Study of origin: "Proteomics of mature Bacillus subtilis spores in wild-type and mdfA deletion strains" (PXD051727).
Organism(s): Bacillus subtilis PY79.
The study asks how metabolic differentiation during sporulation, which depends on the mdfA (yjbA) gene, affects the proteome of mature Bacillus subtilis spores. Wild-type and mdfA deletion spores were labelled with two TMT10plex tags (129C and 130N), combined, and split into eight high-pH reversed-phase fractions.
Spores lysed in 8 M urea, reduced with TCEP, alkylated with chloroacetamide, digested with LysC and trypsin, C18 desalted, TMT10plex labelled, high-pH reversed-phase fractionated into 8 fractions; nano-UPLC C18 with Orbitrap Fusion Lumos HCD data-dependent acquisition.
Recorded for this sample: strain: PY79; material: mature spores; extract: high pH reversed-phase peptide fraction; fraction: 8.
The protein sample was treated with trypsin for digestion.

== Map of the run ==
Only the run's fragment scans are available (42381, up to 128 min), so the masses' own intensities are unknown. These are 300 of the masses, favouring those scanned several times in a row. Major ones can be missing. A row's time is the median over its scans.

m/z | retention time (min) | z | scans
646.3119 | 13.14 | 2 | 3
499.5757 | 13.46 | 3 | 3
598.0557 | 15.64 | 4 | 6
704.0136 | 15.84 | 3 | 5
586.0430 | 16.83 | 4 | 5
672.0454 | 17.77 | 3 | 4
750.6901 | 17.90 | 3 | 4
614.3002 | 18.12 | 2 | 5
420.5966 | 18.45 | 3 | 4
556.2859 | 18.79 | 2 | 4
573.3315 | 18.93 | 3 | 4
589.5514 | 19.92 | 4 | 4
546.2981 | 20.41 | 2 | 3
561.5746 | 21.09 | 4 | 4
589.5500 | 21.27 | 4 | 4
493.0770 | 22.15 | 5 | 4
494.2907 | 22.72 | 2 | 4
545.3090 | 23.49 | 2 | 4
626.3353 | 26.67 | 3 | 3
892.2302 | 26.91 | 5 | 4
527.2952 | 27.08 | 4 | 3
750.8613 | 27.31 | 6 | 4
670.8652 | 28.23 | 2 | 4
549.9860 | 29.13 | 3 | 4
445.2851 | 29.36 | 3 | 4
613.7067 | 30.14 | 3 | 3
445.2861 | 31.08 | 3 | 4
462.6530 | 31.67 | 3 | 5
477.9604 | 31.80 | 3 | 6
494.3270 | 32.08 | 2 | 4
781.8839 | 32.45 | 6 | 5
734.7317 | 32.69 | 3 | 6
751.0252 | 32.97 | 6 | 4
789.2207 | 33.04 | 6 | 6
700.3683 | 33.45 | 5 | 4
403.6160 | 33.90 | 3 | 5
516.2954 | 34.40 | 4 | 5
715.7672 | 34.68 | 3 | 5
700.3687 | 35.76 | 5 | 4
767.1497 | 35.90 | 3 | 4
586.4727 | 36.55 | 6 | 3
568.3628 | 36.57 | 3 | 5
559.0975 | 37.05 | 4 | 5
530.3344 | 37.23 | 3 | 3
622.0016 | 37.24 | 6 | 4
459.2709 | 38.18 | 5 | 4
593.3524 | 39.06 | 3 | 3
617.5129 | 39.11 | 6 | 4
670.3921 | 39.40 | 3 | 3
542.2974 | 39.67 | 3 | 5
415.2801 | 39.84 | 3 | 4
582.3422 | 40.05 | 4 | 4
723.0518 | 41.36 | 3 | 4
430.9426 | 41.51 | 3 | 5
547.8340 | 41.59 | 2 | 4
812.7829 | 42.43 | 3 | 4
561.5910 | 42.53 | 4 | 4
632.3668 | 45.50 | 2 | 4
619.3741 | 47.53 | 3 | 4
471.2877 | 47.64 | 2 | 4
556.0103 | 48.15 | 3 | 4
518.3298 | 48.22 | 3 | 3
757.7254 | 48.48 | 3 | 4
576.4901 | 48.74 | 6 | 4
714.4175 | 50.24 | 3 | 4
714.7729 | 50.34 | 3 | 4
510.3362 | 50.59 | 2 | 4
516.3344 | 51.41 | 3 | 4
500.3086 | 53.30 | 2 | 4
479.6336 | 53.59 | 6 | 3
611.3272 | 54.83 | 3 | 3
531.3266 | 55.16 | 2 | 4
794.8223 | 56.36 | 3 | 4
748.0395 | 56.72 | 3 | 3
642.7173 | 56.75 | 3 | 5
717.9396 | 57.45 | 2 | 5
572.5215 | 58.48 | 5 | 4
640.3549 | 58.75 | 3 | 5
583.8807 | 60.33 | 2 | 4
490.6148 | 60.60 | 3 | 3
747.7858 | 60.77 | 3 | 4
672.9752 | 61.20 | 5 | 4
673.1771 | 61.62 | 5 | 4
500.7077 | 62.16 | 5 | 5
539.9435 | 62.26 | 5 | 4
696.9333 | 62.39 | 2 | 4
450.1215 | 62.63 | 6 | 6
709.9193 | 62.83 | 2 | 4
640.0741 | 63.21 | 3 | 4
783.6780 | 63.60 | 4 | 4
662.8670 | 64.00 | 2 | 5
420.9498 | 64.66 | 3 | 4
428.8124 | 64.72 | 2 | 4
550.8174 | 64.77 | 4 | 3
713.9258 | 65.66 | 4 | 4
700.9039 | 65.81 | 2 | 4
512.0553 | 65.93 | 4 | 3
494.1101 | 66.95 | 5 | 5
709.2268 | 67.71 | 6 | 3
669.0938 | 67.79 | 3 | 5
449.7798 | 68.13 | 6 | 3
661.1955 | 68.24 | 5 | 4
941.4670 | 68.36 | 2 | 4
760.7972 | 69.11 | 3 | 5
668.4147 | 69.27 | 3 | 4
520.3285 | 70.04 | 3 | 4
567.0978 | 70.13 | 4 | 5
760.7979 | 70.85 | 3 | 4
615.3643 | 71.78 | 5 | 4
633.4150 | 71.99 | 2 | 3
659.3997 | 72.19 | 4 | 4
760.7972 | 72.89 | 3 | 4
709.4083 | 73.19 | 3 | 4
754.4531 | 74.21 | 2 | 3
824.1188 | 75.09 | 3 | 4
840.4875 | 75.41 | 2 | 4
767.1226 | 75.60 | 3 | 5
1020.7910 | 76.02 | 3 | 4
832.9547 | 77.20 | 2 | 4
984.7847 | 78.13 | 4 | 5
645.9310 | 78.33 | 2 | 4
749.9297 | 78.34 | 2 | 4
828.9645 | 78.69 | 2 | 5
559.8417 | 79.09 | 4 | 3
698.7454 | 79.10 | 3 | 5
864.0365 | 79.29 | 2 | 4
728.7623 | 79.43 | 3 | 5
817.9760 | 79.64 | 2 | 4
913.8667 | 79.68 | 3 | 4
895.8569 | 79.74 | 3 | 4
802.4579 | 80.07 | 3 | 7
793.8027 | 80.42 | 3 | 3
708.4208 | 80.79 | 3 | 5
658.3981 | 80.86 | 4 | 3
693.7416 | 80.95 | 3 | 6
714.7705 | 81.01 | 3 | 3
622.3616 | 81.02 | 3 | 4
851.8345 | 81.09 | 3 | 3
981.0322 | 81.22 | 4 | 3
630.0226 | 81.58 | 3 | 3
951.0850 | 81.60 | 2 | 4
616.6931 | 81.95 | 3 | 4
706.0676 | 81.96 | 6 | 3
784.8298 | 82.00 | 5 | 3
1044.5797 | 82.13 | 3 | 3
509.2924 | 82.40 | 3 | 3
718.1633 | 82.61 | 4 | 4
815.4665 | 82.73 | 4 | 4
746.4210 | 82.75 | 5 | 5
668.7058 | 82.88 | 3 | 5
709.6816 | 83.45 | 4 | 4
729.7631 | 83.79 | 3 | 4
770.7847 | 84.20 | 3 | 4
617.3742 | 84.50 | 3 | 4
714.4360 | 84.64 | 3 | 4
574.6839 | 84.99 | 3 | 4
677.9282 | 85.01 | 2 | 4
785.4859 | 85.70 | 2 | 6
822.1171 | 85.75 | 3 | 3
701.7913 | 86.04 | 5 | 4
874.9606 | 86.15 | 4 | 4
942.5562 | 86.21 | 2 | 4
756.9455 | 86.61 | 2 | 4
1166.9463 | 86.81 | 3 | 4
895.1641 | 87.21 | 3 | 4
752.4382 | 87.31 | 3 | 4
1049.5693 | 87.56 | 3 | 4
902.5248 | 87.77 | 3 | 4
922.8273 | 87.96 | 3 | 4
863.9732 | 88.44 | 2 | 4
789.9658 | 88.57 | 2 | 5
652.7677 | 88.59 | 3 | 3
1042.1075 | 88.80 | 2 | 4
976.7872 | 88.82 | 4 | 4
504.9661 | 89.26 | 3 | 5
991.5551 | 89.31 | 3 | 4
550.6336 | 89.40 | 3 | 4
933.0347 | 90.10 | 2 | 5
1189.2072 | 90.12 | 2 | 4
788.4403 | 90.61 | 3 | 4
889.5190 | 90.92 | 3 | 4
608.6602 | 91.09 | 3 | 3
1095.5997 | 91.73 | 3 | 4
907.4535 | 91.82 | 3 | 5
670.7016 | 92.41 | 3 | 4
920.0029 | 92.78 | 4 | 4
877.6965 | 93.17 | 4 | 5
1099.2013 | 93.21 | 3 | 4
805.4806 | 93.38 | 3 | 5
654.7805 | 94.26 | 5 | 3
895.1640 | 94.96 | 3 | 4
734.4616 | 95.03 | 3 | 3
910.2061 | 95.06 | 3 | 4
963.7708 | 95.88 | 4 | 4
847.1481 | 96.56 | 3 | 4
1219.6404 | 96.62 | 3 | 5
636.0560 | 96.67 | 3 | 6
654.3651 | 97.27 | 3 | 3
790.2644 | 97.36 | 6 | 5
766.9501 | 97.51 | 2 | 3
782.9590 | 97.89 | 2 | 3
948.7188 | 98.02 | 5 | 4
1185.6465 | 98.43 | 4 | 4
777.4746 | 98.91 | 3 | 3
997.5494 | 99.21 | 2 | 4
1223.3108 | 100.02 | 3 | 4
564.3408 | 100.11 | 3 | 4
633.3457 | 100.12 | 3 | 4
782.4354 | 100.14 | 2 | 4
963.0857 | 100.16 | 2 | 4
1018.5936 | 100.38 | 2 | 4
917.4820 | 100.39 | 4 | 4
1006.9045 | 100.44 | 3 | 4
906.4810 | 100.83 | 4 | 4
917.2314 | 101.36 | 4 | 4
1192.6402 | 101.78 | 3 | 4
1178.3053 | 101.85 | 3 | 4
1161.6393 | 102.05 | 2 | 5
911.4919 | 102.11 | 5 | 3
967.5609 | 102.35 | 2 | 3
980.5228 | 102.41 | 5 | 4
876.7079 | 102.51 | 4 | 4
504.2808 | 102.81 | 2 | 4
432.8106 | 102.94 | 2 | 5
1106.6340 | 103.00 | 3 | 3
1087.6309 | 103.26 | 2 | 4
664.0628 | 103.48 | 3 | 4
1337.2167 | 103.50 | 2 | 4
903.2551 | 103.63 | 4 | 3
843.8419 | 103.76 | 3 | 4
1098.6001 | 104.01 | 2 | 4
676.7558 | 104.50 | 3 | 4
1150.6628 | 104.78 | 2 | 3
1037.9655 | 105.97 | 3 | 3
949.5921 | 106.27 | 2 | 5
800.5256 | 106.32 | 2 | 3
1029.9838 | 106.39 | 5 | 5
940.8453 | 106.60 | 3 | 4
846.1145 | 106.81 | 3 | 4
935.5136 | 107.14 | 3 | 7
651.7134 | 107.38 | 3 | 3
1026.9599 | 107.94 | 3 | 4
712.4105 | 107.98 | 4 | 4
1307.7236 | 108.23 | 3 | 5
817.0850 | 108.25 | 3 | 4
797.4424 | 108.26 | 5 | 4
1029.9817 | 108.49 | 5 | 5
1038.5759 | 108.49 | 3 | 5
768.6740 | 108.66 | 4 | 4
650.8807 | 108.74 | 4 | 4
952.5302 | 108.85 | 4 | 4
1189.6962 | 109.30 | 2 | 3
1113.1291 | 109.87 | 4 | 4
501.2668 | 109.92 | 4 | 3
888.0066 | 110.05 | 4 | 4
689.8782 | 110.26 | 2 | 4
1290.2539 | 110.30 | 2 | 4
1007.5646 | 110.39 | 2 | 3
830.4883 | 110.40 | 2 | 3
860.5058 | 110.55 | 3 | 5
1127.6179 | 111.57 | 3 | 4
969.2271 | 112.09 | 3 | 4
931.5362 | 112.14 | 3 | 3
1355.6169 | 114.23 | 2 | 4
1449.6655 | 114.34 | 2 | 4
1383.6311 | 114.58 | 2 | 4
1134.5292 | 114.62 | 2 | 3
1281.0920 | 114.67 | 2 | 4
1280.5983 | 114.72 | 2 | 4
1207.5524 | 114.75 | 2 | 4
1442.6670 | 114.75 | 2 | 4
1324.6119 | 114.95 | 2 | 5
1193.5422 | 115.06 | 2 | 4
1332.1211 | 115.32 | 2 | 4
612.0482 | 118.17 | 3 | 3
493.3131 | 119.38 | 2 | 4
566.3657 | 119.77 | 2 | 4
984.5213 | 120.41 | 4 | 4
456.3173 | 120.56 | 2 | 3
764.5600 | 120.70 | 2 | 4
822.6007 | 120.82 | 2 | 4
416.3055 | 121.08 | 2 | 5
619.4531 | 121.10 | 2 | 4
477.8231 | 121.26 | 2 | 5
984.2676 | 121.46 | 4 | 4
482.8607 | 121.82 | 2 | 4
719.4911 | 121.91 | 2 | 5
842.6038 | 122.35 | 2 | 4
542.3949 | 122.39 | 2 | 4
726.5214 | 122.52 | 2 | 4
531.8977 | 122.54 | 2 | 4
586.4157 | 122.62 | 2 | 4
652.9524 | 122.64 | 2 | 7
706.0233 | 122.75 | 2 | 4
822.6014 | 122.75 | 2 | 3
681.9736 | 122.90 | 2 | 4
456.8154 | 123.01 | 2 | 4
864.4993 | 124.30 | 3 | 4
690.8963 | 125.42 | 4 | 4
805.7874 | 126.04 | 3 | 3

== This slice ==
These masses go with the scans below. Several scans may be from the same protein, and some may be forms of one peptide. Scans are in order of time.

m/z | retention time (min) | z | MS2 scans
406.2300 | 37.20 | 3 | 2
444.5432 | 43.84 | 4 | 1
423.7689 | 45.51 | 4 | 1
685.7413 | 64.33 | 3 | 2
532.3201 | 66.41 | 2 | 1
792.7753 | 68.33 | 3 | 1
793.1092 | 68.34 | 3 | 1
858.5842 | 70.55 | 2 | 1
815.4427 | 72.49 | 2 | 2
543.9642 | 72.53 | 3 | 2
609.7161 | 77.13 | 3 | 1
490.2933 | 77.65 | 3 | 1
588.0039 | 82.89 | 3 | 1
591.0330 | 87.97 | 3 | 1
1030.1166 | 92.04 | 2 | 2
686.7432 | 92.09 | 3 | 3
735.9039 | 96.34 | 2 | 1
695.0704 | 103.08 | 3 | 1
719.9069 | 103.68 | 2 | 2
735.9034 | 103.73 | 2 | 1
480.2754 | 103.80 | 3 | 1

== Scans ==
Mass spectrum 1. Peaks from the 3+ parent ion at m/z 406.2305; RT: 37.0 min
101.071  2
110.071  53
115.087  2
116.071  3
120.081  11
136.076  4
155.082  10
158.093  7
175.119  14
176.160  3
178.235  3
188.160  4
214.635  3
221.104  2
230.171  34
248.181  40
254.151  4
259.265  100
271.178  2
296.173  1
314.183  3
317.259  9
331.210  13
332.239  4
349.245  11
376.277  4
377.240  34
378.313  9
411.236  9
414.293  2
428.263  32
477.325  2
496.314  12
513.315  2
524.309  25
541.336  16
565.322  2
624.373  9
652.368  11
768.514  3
Peak labels: y1 at 175.119; y3 at 331.210; y4 at 428.263; y4^2+ at 214.635; y5 at 565.322; b1 at 377.240; b2 at 524.309; b3 at 652.368; y1-17 at 158.093; y3-17 at 314.183; y4-17 at 411.236; a1 at 349.245; a2 at 496.314; a3 at 624.373; int. PG at 155.082; int. PGV at 254.151; Q immonium at 101.071; H immonium at 110.071; F immonium at 120.081; intact tag at 230.171
Top hit: [TMT6plex]-FFQHPGVR [confident, 99%]

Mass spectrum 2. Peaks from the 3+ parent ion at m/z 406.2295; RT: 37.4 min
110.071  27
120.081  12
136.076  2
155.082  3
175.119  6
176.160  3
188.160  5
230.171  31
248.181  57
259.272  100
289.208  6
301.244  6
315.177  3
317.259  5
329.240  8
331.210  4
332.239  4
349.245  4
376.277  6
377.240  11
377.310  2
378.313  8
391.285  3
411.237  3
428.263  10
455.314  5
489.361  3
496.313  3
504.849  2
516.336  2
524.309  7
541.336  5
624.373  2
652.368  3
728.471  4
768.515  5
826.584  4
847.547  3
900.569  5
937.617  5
The same precursor as scan 1 and at about the same time. Shared peaks include scan 1's b1, b2, b3, y1, y3 and y4.
Peak labels: y1 at 175.119; y3 at 331.210; y4 at 428.263; b1 at 377.240; b2 at 524.309; b3 at 652.368; y4-17 at 411.237; a1 at 349.245; a2 at 496.313; a3 at 624.373; H immonium at 110.071; F immonium at 120.081; intact tag at 230.171
Top hit: [TMT6plex]-FFQHPGVR [confident, 99%]

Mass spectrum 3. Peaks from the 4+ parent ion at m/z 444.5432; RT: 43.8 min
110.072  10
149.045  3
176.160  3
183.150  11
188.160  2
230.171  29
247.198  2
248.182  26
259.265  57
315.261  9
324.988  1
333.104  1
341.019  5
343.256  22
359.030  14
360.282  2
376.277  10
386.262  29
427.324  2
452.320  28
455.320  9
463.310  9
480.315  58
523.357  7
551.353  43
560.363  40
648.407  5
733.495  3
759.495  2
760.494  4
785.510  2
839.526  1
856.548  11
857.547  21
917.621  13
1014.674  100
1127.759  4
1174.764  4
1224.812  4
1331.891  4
Peak labels: y1 at 376.277; y2 at 463.310; y3 at 560.363; y4 at 917.621; y5 at 1014.674; y6 at 1127.759; y7 at 1224.812; b1 at 343.256; b2 at 480.315; b3 at 551.353; b4 at 648.407; a1 at 315.261; a2 at 452.320; a3 at 523.357; int. PK[TMT6plex]-28 at 427.324; int. PK[TMT6plex] at 455.320; H immonium at 110.072; intact tag at 230.171
Top hit: [TMT6plex]-LHAPIPK[TMT6plex]PSK[TMT6plex] [confident, 99%]

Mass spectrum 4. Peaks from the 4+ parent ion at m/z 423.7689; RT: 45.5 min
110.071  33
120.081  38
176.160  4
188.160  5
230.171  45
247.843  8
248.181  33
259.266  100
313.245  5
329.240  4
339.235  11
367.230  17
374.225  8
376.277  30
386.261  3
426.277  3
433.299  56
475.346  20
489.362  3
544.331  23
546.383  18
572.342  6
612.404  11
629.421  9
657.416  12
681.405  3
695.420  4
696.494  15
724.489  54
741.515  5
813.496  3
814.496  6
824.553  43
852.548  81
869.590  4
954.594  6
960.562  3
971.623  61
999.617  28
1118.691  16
Peak labels: y1 at 376.277; y2 at 433.299; y3 at 546.383; b1 at 367.230; b2 at 724.489; b3 at 852.548; b4 at 999.617; a1 at 339.235; a2 at 696.494; a3 at 824.553; a4 at 971.623; H immonium at 110.071; F immonium at 120.081; intact tag at 230.171
Top hit: [TMT6plex]-HK[TMT6plex]QFFIGK[TMT6plex] [confident, 99%]

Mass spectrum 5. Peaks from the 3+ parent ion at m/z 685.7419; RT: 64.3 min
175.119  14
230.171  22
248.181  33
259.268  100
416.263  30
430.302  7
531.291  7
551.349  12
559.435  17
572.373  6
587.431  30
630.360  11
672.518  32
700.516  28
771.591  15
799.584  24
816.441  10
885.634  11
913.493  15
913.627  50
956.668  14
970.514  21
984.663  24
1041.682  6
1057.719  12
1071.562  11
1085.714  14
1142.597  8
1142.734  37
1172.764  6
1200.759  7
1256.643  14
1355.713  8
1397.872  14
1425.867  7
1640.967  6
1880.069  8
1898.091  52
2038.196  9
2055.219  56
Peak labels: y1 at 175.119; y3 at 416.263; y4 at 531.291; y5 at 630.360; y6 at 816.441; y7 at 913.493; y8 at 970.514; y9 at 1071.562; y10 at 1142.597; y11 at 1256.643; y12 at 1355.713; b1 at 587.431; b2 at 700.516; b3 at 799.584; b4 at 913.627; b5 at 984.663; b6 at 1085.714; b7 at 1142.734; b9 at 1425.867; a1 at 559.435; a2 at 672.518; a3 at 771.591; a4 at 885.634; a5 at 956.668; a6 at 1057.719; a9 at 1397.872; parent at 2055.219; intact tag at 230.171
Top hit: [TMT6plex]-K[TMT6plex]IVNATGPWVDQLR [confident, 99%]

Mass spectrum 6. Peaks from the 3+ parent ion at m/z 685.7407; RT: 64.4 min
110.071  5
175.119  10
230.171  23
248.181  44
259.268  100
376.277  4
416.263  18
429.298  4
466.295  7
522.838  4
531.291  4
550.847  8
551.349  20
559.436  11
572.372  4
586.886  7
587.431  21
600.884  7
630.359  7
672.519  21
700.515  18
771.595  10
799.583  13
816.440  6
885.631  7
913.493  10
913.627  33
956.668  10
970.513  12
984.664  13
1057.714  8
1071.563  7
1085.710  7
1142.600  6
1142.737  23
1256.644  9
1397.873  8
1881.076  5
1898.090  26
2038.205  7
Same precursor as scan 5 and at about the same time. Recurring here: scan 5's y4, y5, y6, y7, y8, y9, y10 and y11.
Peak labels: y1 at 175.119; y3 at 416.263; y4 at 531.291; y5 at 630.359; y6 at 816.440; y7 at 913.493; y8 at 970.513; y9 at 1071.563; y10 at 1142.600; y11 at 1256.644; b1 at 587.431; b2 at 700.515; b3 at 799.583; b4 at 913.627; b5 at 984.664; b6 at 1085.710; b7 at 1142.737; a1 at 559.436; a2 at 672.519; a3 at 771.595; a4 at 885.631; a5 at 956.668; a6 at 1057.714; intact tag at 230.171
Top hit: [TMT6plex]-K[TMT6plex]IVNATGPWVDQLR [confident, 99%]

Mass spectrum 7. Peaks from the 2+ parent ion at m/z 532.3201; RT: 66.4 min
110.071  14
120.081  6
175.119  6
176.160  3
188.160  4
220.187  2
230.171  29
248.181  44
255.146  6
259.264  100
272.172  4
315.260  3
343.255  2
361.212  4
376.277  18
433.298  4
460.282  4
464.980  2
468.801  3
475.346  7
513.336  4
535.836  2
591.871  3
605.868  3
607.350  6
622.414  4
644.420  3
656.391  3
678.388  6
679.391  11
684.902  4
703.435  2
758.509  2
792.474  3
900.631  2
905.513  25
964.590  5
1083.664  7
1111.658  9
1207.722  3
Peak labels: y1 at 175.119; y2 at 272.172; b1 at 361.212; b2 at 460.282; b3 at 607.350; b4 at 678.388; y2-17 at 255.146; F immonium at 120.081; intact tag at 230.171; b4 13C at 679.391
Top hit: [TMT6plex]-MVFAIPR isolated at M+1 [probable, 90%]

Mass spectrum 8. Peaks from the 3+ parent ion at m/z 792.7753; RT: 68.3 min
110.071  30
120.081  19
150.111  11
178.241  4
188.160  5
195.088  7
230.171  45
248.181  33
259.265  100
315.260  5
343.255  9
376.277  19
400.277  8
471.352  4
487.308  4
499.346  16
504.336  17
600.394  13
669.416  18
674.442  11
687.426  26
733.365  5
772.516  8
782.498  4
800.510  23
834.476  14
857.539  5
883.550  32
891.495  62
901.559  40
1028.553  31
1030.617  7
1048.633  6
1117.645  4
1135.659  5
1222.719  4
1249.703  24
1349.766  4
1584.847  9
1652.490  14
Peak labels: y1 at 376.277; y2 at 504.336; y4 at 674.442; y5 at 834.476; y6 at 891.495; y7 at 1028.553; b1 at 343.255; b2 at 400.277; b3 at 499.346; b4 at 600.394; b5 at 687.426; b6 at 800.510; b7 at 901.559; b8 at 1048.633; b9 at 1135.659; b10 at 1249.703; y2-17 at 487.308; b5-18 at 669.416; b6-18 at 782.498; b7-18 at 883.550; b8-18 at 1030.617; b9-18 at 1117.645; a1 at 315.260; a3 at 471.352; a6 at 772.516; int. HG at 195.088; H immonium at 110.071; F immonium at 120.081; intact tag at 230.171
Top hit: [TMT6plex]-IGVTSLTFSNVHGC[Carbamidomethyl]GLQK[TMT6plex] [confident, 99%]

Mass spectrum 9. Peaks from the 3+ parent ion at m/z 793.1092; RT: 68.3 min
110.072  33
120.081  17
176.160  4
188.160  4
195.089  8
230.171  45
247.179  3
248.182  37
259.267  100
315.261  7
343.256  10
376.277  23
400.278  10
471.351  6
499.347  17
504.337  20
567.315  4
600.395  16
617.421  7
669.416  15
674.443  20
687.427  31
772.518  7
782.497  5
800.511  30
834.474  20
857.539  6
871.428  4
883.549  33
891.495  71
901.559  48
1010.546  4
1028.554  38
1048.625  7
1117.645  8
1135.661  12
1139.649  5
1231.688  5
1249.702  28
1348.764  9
Peak labels: y1 at 376.277; y2 at 504.337; y3 at 617.421; y4 at 674.443; y5 at 834.474; y6 at 891.495; y7 at 1028.554; b1 at 343.256; b2 at 400.278; b3 at 499.347; b4 at 600.395; b5 at 687.427; b6 at 800.511; b7 at 901.559; b8 at 1048.625; b9 at 1135.661; b10 at 1249.702; b11 at 1348.764; b5-18 at 669.416; b6-18 at 782.497; b7-18 at 883.549; b9-18 at 1117.645; b10-18 at 1231.688; a1 at 315.261; a3 at 471.351; a6 at 772.518; int. HG at 195.089; H immonium at 110.072; F immonium at 120.081; intact tag at 230.171
Top hit: [TMT6plex]-IGVTSLTFSNVHGC[Carbamidomethyl]GLQK[TMT6plex] isolated at M+1 [confident, 99%]

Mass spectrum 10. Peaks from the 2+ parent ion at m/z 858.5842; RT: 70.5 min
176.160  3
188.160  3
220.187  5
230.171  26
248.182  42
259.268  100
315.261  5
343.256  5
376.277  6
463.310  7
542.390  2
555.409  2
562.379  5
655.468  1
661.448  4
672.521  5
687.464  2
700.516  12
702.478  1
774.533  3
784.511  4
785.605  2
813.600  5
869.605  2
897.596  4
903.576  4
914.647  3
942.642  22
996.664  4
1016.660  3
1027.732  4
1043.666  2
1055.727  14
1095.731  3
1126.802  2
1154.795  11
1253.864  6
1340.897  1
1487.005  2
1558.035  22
Peak labels: y1 at 376.277; y2 at 463.310; y3 at 562.379; y4 at 661.448; y5 at 774.533; y6 at 903.576; y7 at 1016.660; y8^2+ at 687.464; b1 at 343.256; b2 at 700.516; b3 at 813.600; b4 at 942.642; b5 at 1055.727; b6 at 1154.795; b7 at 1253.864; b8 at 1340.897; a1 at 315.261; a2 at 672.521; a3 at 785.605; a4 at 914.647; a5 at 1027.732; a6 at 1126.802; intact tag at 230.171
Top hit: [TMT6plex]-LK[TMT6plex]IEIVVSK[TMT6plex] [confident, 99%]

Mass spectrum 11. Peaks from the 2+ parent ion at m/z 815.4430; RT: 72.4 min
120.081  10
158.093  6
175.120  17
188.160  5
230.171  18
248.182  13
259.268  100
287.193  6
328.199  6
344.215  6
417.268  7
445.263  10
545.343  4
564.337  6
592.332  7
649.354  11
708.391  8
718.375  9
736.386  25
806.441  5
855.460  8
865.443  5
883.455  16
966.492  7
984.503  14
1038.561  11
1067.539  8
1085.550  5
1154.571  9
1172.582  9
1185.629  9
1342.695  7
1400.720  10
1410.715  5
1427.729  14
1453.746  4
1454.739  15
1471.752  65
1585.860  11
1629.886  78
Peak labels: y1 at 175.120; y5 at 545.343; y10 at 1038.561; y11 at 1185.629; b1 at 287.193; b2 at 344.215; b3 at 445.263; b4 at 592.332; b5 at 649.354; b6 at 736.386; b7 at 883.455; b8 at 984.503; b9 at 1085.550; b10 at 1172.582; b12 at 1342.695; y1-17 at 158.093; y3-17 at 328.199; b6-18 at 718.375; b7-18 at 865.443; b8-18 at 966.492; b9-18 at 1067.539; b10-18 at 1154.571; a3 at 417.268; a4 at 564.337; a6 at 708.391; a7 at 855.460; parent-18^2+ at 806.441; parent at 1629.886; F immonium at 120.081; intact tag at 230.171
Top hit: [TMT6plex]-GGTFGSFTTSIGLR [confident, 99%]

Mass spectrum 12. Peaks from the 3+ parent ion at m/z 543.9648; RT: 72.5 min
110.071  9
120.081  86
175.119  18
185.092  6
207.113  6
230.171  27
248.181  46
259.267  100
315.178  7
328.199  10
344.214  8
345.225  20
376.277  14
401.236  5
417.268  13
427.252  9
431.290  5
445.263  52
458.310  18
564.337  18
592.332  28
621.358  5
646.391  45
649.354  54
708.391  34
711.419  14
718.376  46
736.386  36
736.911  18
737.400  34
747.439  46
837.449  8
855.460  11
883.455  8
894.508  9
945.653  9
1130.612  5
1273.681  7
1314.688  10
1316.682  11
Same neutral mass as scan 11, at another charge and at about the same time. The peaks in common include that scan's b2, b3, b4, b5, b6, b7 and y1.
Peak labels: y1 at 175.119; y3 at 345.225; y4 at 458.310; y6 at 646.391; y7 at 747.439; y8 at 894.508; b2 at 344.214; b3 at 445.263; b4 at 592.332; b5 at 649.354; b6 at 736.386; b7 at 883.455; y3-17 at 328.199; b3-18 at 427.252; b6-18 at 718.376; a3 at 417.268; a4 at 564.337; a5 at 621.358; a6 at 708.391; a7 at 855.460; F immonium at 120.081; intact tag at 230.171
Top hit: [TMT6plex]-GGTFGSFTTSIGLR [confident, 99%]

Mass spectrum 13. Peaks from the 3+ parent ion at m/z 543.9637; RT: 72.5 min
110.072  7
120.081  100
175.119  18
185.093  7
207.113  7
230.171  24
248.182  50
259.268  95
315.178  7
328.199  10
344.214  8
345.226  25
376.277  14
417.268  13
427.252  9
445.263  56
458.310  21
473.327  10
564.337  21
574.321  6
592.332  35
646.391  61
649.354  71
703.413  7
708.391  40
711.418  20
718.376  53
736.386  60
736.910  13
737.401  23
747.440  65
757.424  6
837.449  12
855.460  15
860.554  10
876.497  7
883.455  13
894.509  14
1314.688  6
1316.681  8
The same neutral mass as scan 11, in a different charge state and at about the same time. The peaks in common include that scan's b2, b3, b4, b5, b6, b7 and y1.
Peak labels: y1 at 175.119; y3 at 345.226; y4 at 458.310; y6 at 646.391; y7 at 747.440; y8 at 894.509; b2 at 344.214; b3 at 445.263; b4 at 592.332; b5 at 649.354; b6 at 736.386; b7 at 883.455; y3-17 at 328.199; y8-18 at 876.497; b3-18 at 427.252; b4-18 at 574.321; b6-18 at 718.376; a3 at 417.268; a4 at 564.337; a6 at 708.391; a7 at 855.460; F immonium at 120.081; intact tag at 230.171
Top hit: [TMT6plex]-GGTFGSFTTSIGLR [confident, 99%]

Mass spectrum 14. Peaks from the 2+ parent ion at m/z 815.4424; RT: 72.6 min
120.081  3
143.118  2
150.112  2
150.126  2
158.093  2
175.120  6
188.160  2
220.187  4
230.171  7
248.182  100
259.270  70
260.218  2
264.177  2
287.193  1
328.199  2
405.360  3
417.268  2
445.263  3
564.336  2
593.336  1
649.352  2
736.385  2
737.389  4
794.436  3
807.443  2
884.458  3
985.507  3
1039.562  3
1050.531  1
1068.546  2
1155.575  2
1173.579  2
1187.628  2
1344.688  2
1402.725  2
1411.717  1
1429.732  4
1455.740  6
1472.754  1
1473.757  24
The same neutral mass as scan 13, in a different charge state and at about the same time. Recurring here: that scan's b3, b5, b6 and y1.
Peak labels: y1 at 175.120; b1 at 287.193; b3 at 445.263; b5 at 649.352; b6 at 736.385; y1-17 at 158.093; y3-17 at 328.199; a3 at 417.268; F immonium at 120.081; intact tag at 230.171
Top hit: [TMT6plex]-GGTFGSFTTSIGLR [probable, 90%]

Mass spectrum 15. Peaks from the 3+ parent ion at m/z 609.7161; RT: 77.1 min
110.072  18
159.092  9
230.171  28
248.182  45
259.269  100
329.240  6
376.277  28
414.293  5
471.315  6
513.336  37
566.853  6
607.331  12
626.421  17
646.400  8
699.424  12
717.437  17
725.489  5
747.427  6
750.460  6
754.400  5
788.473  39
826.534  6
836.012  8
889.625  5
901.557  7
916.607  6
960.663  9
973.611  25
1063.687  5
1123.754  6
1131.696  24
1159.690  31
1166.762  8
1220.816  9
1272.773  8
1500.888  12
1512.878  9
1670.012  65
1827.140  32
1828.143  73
Peak labels: y1 at 376.277; y4 at 889.625; y5 at 960.663; y7 at 1220.816; b1 at 329.240; b3 at 607.331; b4 at 754.400; b9-18^2+ at 717.437; parent at 1827.140; intact tag at 230.171
Top hit: [TMT6plex]-VYDFLAGVK[TMT6plex]K[TMT6plex] [probable, 90%]
Likely co-fragmented peptide: [TMT6plex]-TTLTAAITTVLHK[TMT6plex]/3 at m/z 610.05, with y2 at 513.336; y3 at 626.421; b4 at 646.400; y4 at 725.489; b6 at 788.473; y5 at 826.534; b7 at 901.557

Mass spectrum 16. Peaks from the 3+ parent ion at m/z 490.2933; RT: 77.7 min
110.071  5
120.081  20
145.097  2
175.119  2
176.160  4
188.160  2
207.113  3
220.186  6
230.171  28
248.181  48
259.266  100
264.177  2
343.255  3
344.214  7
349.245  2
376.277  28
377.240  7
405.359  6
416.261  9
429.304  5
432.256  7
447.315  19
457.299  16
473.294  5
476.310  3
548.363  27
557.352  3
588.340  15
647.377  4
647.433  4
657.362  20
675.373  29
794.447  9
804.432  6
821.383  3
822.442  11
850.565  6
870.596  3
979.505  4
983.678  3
Peak labels: y1 at 376.277; y2 at 447.315; y3 at 548.363; y4 at 647.433; b1 at 344.214; b2 at 457.299; b3 at 588.340; b4 at 675.373; b5 at 822.442; b4-18 at 657.362; b5-18 at 804.432; a2 at 429.304; a4 at 647.377; a5 at 794.447; F immonium at 120.081; intact tag at 230.171
Top hit: [TMT6plex]-NLMSFVTAK[TMT6plex] [confident, 99%]

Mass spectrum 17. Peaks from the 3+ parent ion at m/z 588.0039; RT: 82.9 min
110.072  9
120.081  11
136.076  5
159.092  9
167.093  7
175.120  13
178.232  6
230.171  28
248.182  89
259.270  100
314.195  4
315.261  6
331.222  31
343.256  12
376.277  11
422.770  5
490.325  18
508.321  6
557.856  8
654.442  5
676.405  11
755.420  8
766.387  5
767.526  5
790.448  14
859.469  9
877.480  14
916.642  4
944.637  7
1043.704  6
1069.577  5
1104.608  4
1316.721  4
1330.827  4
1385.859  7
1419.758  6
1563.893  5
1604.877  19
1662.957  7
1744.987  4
Peak labels: y1 at 175.120; y2 at 331.222; y11 at 1419.758; b1 at 343.256; b2 at 490.325; b3 at 676.405; b4 at 790.448; b5 at 877.480; b7 at 1104.608; y2-17 at 314.195; y6-17 at 755.420; y9-17 at 1069.577; b5-18 at 859.469; a1 at 315.261; F immonium at 120.081; W immonium at 159.092; intact tag at 230.171
Top hit: [TMT6plex]-LFWNSLNVIDRR [confident, 99%]

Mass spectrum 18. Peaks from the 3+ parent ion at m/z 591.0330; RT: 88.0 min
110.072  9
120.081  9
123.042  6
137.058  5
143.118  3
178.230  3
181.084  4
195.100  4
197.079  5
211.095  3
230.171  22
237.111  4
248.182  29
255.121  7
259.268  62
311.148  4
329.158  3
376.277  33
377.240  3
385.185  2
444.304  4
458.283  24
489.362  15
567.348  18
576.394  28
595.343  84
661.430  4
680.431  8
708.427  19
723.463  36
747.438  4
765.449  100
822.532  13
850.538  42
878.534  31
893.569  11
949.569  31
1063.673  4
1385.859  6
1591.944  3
Peak labels: y1 at 376.277; y2 at 489.362; y3 at 576.394; y4 at 723.463; y5 at 822.532; y6 at 893.569; y8 at 1063.673; b2 at 458.283; b3 at 595.343; b4 at 708.427; b5 at 765.449; b6 at 878.534; b7 at 949.569; b5-18 at 747.438; a3 at 567.348; a4 at 680.431; a6 at 850.538; H immonium at 110.072; F immonium at 120.081; intact tag at 230.171
Top hit: [TMT6plex]-LDHIGIAVFSIK[TMT6plex] [confident, 99%]

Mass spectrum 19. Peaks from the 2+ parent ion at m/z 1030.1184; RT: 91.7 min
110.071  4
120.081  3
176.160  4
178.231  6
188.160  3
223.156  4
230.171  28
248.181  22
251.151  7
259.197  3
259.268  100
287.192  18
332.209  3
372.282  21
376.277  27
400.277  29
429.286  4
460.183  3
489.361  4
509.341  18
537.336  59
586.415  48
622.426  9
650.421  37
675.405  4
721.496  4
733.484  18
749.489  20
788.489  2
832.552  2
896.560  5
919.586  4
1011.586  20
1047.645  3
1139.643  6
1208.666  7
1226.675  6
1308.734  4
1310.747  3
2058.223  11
Peak labels: y1 at 376.277; y2 at 489.361; y3 at 586.415; y4 at 733.484; y5 at 832.552; y6 at 919.586; y7 at 1047.645; b1 at 287.192; b2 at 400.277; b3 at 537.336; b4 at 650.421; b5 at 749.489; b6 at 896.560; b7 at 1011.586; b8 at 1139.643; b9 at 1226.675; b9-18 at 1208.666; a1 at 259.197; a2 at 372.282; a3 at 509.341; a4 at 622.426; a5 at 721.496; parent at 2058.223; int. IH-28 at 223.156; int. IH at 251.151; H immonium at 110.071; F immonium at 120.081; intact tag at 230.171
Top hit: [TMT6plex]-GIHLVFDQSVFPLK[TMT6plex] isolated at M+1 [confident, 99%]

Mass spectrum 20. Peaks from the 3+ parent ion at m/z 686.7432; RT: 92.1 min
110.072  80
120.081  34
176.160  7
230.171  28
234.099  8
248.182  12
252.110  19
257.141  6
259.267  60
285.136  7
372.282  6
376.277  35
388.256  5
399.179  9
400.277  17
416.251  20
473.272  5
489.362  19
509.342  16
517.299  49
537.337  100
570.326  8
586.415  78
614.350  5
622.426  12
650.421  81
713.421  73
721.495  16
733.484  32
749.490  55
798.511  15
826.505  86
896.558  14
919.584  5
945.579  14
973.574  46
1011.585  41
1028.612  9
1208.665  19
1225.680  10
Peak labels: y1 at 376.277; y2 at 489.362; y3 at 586.415; y4 at 733.484; y6 at 919.584; b2 at 400.277; b3 at 537.337; b4 at 650.421; b5 at 749.490; b6 at 896.558; b7 at 1011.585; b8^2+ at 570.326; b9-18 at 1208.665; a2 at 372.282; a3 at 509.342; a4 at 622.426; a5 at 721.495; H immonium at 110.072; F immonium at 120.081; intact tag at 230.171
Top hit: [TMT6plex]-GIHLVFDQSVFPLK[TMT6plex] [confident, 99%]

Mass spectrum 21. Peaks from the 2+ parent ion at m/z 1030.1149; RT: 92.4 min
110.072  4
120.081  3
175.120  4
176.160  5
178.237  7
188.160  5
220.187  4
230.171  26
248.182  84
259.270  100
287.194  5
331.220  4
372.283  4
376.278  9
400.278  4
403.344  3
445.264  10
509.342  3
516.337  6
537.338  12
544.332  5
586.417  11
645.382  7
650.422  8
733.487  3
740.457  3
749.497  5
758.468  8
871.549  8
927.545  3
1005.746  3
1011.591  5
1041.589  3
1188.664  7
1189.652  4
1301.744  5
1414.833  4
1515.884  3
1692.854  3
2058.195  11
Peak labels: y1 at 376.278; y3 at 586.417; y4 at 733.487; b1 at 287.194; b2 at 400.278; b3 at 537.338; b4 at 650.422; b5 at 749.497; b7 at 1011.591; a2 at 372.283; a3 at 509.342; H immonium at 110.072; F immonium at 120.081; intact tag at 230.171
Top hit: [TMT6plex]-GIHLVFDQSVFPLK[TMT6plex] isolated at M+1 [confident, 99%]

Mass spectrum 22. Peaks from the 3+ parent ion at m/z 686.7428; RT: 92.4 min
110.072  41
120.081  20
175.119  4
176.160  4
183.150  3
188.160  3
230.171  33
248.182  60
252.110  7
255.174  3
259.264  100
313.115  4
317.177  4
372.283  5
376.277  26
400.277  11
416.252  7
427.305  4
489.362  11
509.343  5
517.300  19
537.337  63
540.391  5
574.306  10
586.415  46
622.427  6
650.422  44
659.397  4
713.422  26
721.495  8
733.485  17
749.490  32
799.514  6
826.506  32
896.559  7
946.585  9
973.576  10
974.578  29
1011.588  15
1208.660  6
The same precursor as scan 20 and at about the same time. Recurring here: that scan's b4, b5, b6, b7, y1, y2, y3 and y4.
Peak labels: y1 at 376.277; y2 at 489.362; y3 at 586.415; y4 at 733.485; b2 at 400.277; b3 at 537.337; b4 at 650.422; b5 at 749.490; b6 at 896.559; b7 at 1011.588; b9-18 at 1208.660; a2 at 372.283; a3 at 509.343; a4 at 622.427; a5 at 721.495; H immonium at 110.072; F immonium at 120.081; intact tag at 230.171
Top hit: [TMT6plex]-GIHLVFDQSVFPLK[TMT6plex] [confident, 99%]

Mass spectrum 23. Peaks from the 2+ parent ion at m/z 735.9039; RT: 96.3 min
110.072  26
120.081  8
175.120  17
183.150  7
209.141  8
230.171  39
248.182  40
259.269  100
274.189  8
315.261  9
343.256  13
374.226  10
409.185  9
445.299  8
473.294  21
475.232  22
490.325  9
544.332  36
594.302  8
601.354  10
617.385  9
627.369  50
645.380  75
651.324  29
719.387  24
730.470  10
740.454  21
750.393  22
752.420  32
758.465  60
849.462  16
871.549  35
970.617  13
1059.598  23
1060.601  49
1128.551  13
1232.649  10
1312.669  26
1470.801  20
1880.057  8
Peak labels: y1 at 175.120; y2 at 274.189; y5 at 719.387; y8 at 1128.551; b1 at 343.256; b2 at 490.325; b4 at 752.420; y3-17 at 475.232; a1 at 315.261; parent at 1470.801; F immonium at 120.081; intact tag at 230.171
Top hit: [TMT6plex]-LFFDINW[Dioxidation]VR [probable, 90%]

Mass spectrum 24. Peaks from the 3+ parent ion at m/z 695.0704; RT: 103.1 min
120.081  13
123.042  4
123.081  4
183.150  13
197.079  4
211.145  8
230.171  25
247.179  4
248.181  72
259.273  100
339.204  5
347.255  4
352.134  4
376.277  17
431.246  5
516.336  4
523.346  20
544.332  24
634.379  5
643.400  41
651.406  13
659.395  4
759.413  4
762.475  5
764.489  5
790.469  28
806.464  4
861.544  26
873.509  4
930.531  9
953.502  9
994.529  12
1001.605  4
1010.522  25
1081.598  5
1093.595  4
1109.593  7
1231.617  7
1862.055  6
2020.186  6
Peak labels: none made
Top hit: unknown

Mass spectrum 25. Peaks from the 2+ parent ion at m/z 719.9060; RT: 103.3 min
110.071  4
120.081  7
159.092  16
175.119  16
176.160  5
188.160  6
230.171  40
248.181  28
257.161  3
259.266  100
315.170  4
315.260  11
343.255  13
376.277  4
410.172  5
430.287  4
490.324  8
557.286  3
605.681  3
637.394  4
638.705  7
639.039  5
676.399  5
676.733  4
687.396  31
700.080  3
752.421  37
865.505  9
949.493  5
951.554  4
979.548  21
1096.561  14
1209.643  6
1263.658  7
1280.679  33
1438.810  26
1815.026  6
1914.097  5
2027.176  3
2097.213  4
Relative to scan 23, this peptide measures about 32.00 Da lighter. Recurring here: that scan's b1, b2, b4 and y1. Moved by the same mass: that scan's y5 to 687.396, y8 to 1096.561.
Peak labels: y1 at 175.119; y5 at 687.396; y7 at 949.493; y8 at 1096.561; b1 at 343.255; b2 at 490.324; b3 at 637.394; b4 at 752.421; b5 at 865.505; b6 at 979.548; y2-17 at 257.161; y4-17 at 557.286; a1 at 315.260; a6 at 951.554; parent at 1438.810; int. FFD at 410.172; F immonium at 120.081; W immonium at 159.092; intact tag at 230.171
Top hit: [TMT6plex]-LFFDINWVR [confident, 99%]

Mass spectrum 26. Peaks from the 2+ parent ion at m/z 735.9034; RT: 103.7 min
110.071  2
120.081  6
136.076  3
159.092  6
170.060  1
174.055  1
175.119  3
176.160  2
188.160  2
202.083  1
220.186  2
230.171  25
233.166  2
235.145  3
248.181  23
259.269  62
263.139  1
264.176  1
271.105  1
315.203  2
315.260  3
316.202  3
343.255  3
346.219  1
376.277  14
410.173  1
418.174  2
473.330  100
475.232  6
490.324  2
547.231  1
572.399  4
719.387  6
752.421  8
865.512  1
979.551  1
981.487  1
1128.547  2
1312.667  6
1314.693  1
Same precursor as scan 23, but 7 min later. The peaks in common include that scan's b1, b2, b4, y1, y5 and y8.
Peak labels: y1 at 175.119; y5 at 719.387; y7 at 981.487; y8 at 1128.547; b1 at 343.255; b2 at 490.324; b4 at 752.421; b5 at 865.512; b6 at 979.551; y3-17 at 475.232; a1 at 315.260; F immonium at 120.081; W immonium at 159.092; intact tag at 230.171
Top hit: [TMT6plex]-LFFDINW[Dioxidation]VR [likely, 75%] / anything else [unlikely, 25%]

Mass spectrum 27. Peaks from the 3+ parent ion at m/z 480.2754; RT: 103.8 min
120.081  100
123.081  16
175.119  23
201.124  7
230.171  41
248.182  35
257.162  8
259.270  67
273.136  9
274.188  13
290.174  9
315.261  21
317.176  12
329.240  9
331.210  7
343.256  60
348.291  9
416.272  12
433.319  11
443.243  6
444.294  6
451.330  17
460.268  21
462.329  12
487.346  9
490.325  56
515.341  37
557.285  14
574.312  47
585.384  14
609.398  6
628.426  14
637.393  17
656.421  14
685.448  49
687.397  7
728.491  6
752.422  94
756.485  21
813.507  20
Same neutral mass as scan 25, in a different charge state and at about the same time. Recurring here: that scan's b1, b2, b3, b4, y1 and y5.
Peak labels: y1 at 175.119; y2 at 274.188; y3 at 460.268; y4 at 574.312; y5 at 687.397; b1 at 343.256; b2 at 490.325; b3 at 637.393; b4 at 752.422; y2-17 at 257.162; y3-17 at 443.243; y4-17 at 557.285; a1 at 315.261; a2 at 462.329; a3 at 609.398; F immonium at 120.081; intact tag at 230.171
Top hit: [TMT6plex]-LFFDINWVR [probable, 90%]

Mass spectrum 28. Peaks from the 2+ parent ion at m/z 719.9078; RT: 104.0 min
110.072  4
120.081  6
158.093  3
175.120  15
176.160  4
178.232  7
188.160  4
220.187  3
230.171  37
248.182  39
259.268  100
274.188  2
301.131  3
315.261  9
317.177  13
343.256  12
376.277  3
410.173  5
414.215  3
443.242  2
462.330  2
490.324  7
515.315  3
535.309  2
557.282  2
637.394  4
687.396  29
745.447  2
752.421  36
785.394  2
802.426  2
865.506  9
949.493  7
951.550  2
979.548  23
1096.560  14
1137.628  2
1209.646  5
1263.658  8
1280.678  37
Same neutral mass as scan 27, in a different charge state and at about the same time. Recurring here: that scan's b1, b2, b3, b4, y1, y2 and y5.
Peak labels: y1 at 175.120; y2 at 274.188; y5 at 687.396; y6 at 802.426; y7 at 949.493; y8 at 1096.560; b1 at 343.256; b2 at 490.324; b3 at 637.394; b4 at 752.421; b5 at 865.506; b6 at 979.548; y1-17 at 158.093; y3-17 at 443.242; y4-17 at 557.282; y6-17 at 785.394; a1 at 315.261; a2 at 462.330; a6 at 951.550; int. FFD at 410.173; int. INW at 414.215; F immonium at 120.081; intact tag at 230.171
Top hit: [TMT6plex]-LFFDINWVR [confident, 99%]

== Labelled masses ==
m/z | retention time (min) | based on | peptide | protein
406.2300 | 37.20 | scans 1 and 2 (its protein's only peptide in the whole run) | [TMT6plex]-FFQHPGVR | ydbI (rests on one peptide)
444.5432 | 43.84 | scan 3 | [TMT6plex]-LHAPIPK[TMT6plex]PSK[TMT6plex] | yisK
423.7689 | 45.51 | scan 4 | [TMT6plex]-HK[TMT6plex]QFFIGK[TMT6plex] | yisK
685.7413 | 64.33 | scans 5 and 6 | [TMT6plex]-K[TMT6plex]IVNATGPWVDQLR | glpD
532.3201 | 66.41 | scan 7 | [TMT6plex]-MVFAIPR isolated at M+1 | glpD
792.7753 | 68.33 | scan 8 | [TMT6plex]-IGVTSLTFSNVHGC[Carbamidomethyl]GLQK[TMT6plex] | nrgB
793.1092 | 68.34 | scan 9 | [TMT6plex]-IGVTSLTFSNVHGC[Carbamidomethyl]GLQK[TMT6plex] isolated at M+1 | nrgB
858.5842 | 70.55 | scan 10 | [TMT6plex]-LK[TMT6plex]IEIVVSK[TMT6plex] | nrgB
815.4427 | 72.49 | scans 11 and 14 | [TMT6plex]-GGTFGSFTTSIGLR | glpD
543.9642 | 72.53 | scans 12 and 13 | [TMT6plex]-GGTFGSFTTSIGLR | glpD
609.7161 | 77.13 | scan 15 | [TMT6plex]-VYDFLAGVK[TMT6plex]K[TMT6plex] | glpD
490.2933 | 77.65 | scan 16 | [TMT6plex]-NLMSFVTAK[TMT6plex] | glpD
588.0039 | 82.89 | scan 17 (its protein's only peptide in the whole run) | [TMT6plex]-LFWNSLNVIDRR | nos (rests on one peptide)
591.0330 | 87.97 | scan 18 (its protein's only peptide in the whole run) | [TMT6plex]-LDHIGIAVFSIK[TMT6plex] | yqjC (rests on one peptide)
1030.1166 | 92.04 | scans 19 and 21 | [TMT6plex]-GIHLVFDQSVFPLK[TMT6plex] isolated at M+1 | glpD
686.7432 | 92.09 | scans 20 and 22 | [TMT6plex]-GIHLVFDQSVFPLK[TMT6plex] | glpD
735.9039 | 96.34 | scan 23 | [TMT6plex]-LFFDINW[Dioxidation]VR | glpD
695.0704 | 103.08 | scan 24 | unassigned | -
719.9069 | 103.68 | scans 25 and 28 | [TMT6plex]-LFFDINWVR | glpD
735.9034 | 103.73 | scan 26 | [TMT6plex]-LFFDINW[Dioxidation]VR (uncertain) | glpD, if the peptide is right
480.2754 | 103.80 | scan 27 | [TMT6plex]-LFFDINWVR | glpD

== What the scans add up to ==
- Scans 3 and 4: 2 peptides of Oxaloacetate tautomerase YisK (yisK, O06724). These scans cover residues 83-92 and 189-196 of its 301 residues.
- Scans 5, 6, 7, 11, 12, 13, 14, 15, 16, 19, 20, 21, 22, 23, 25, 27 and 28: 7 peptides of Aerobic glycerol-3-phosphate dehydrogenase (glpD, P18158). These scans cover residues 113-136, 227-240, 256-269, 281-287, 423-431 and 506-514 of its 555 residues. Scan 26 may belong here too.
- Scans 8, 9 and 10: 2 peptides of Nitrogen regulatory PII-like protein (nrgB, Q07428). These scans cover residues 27-44 and 63-71 of its 116 residues.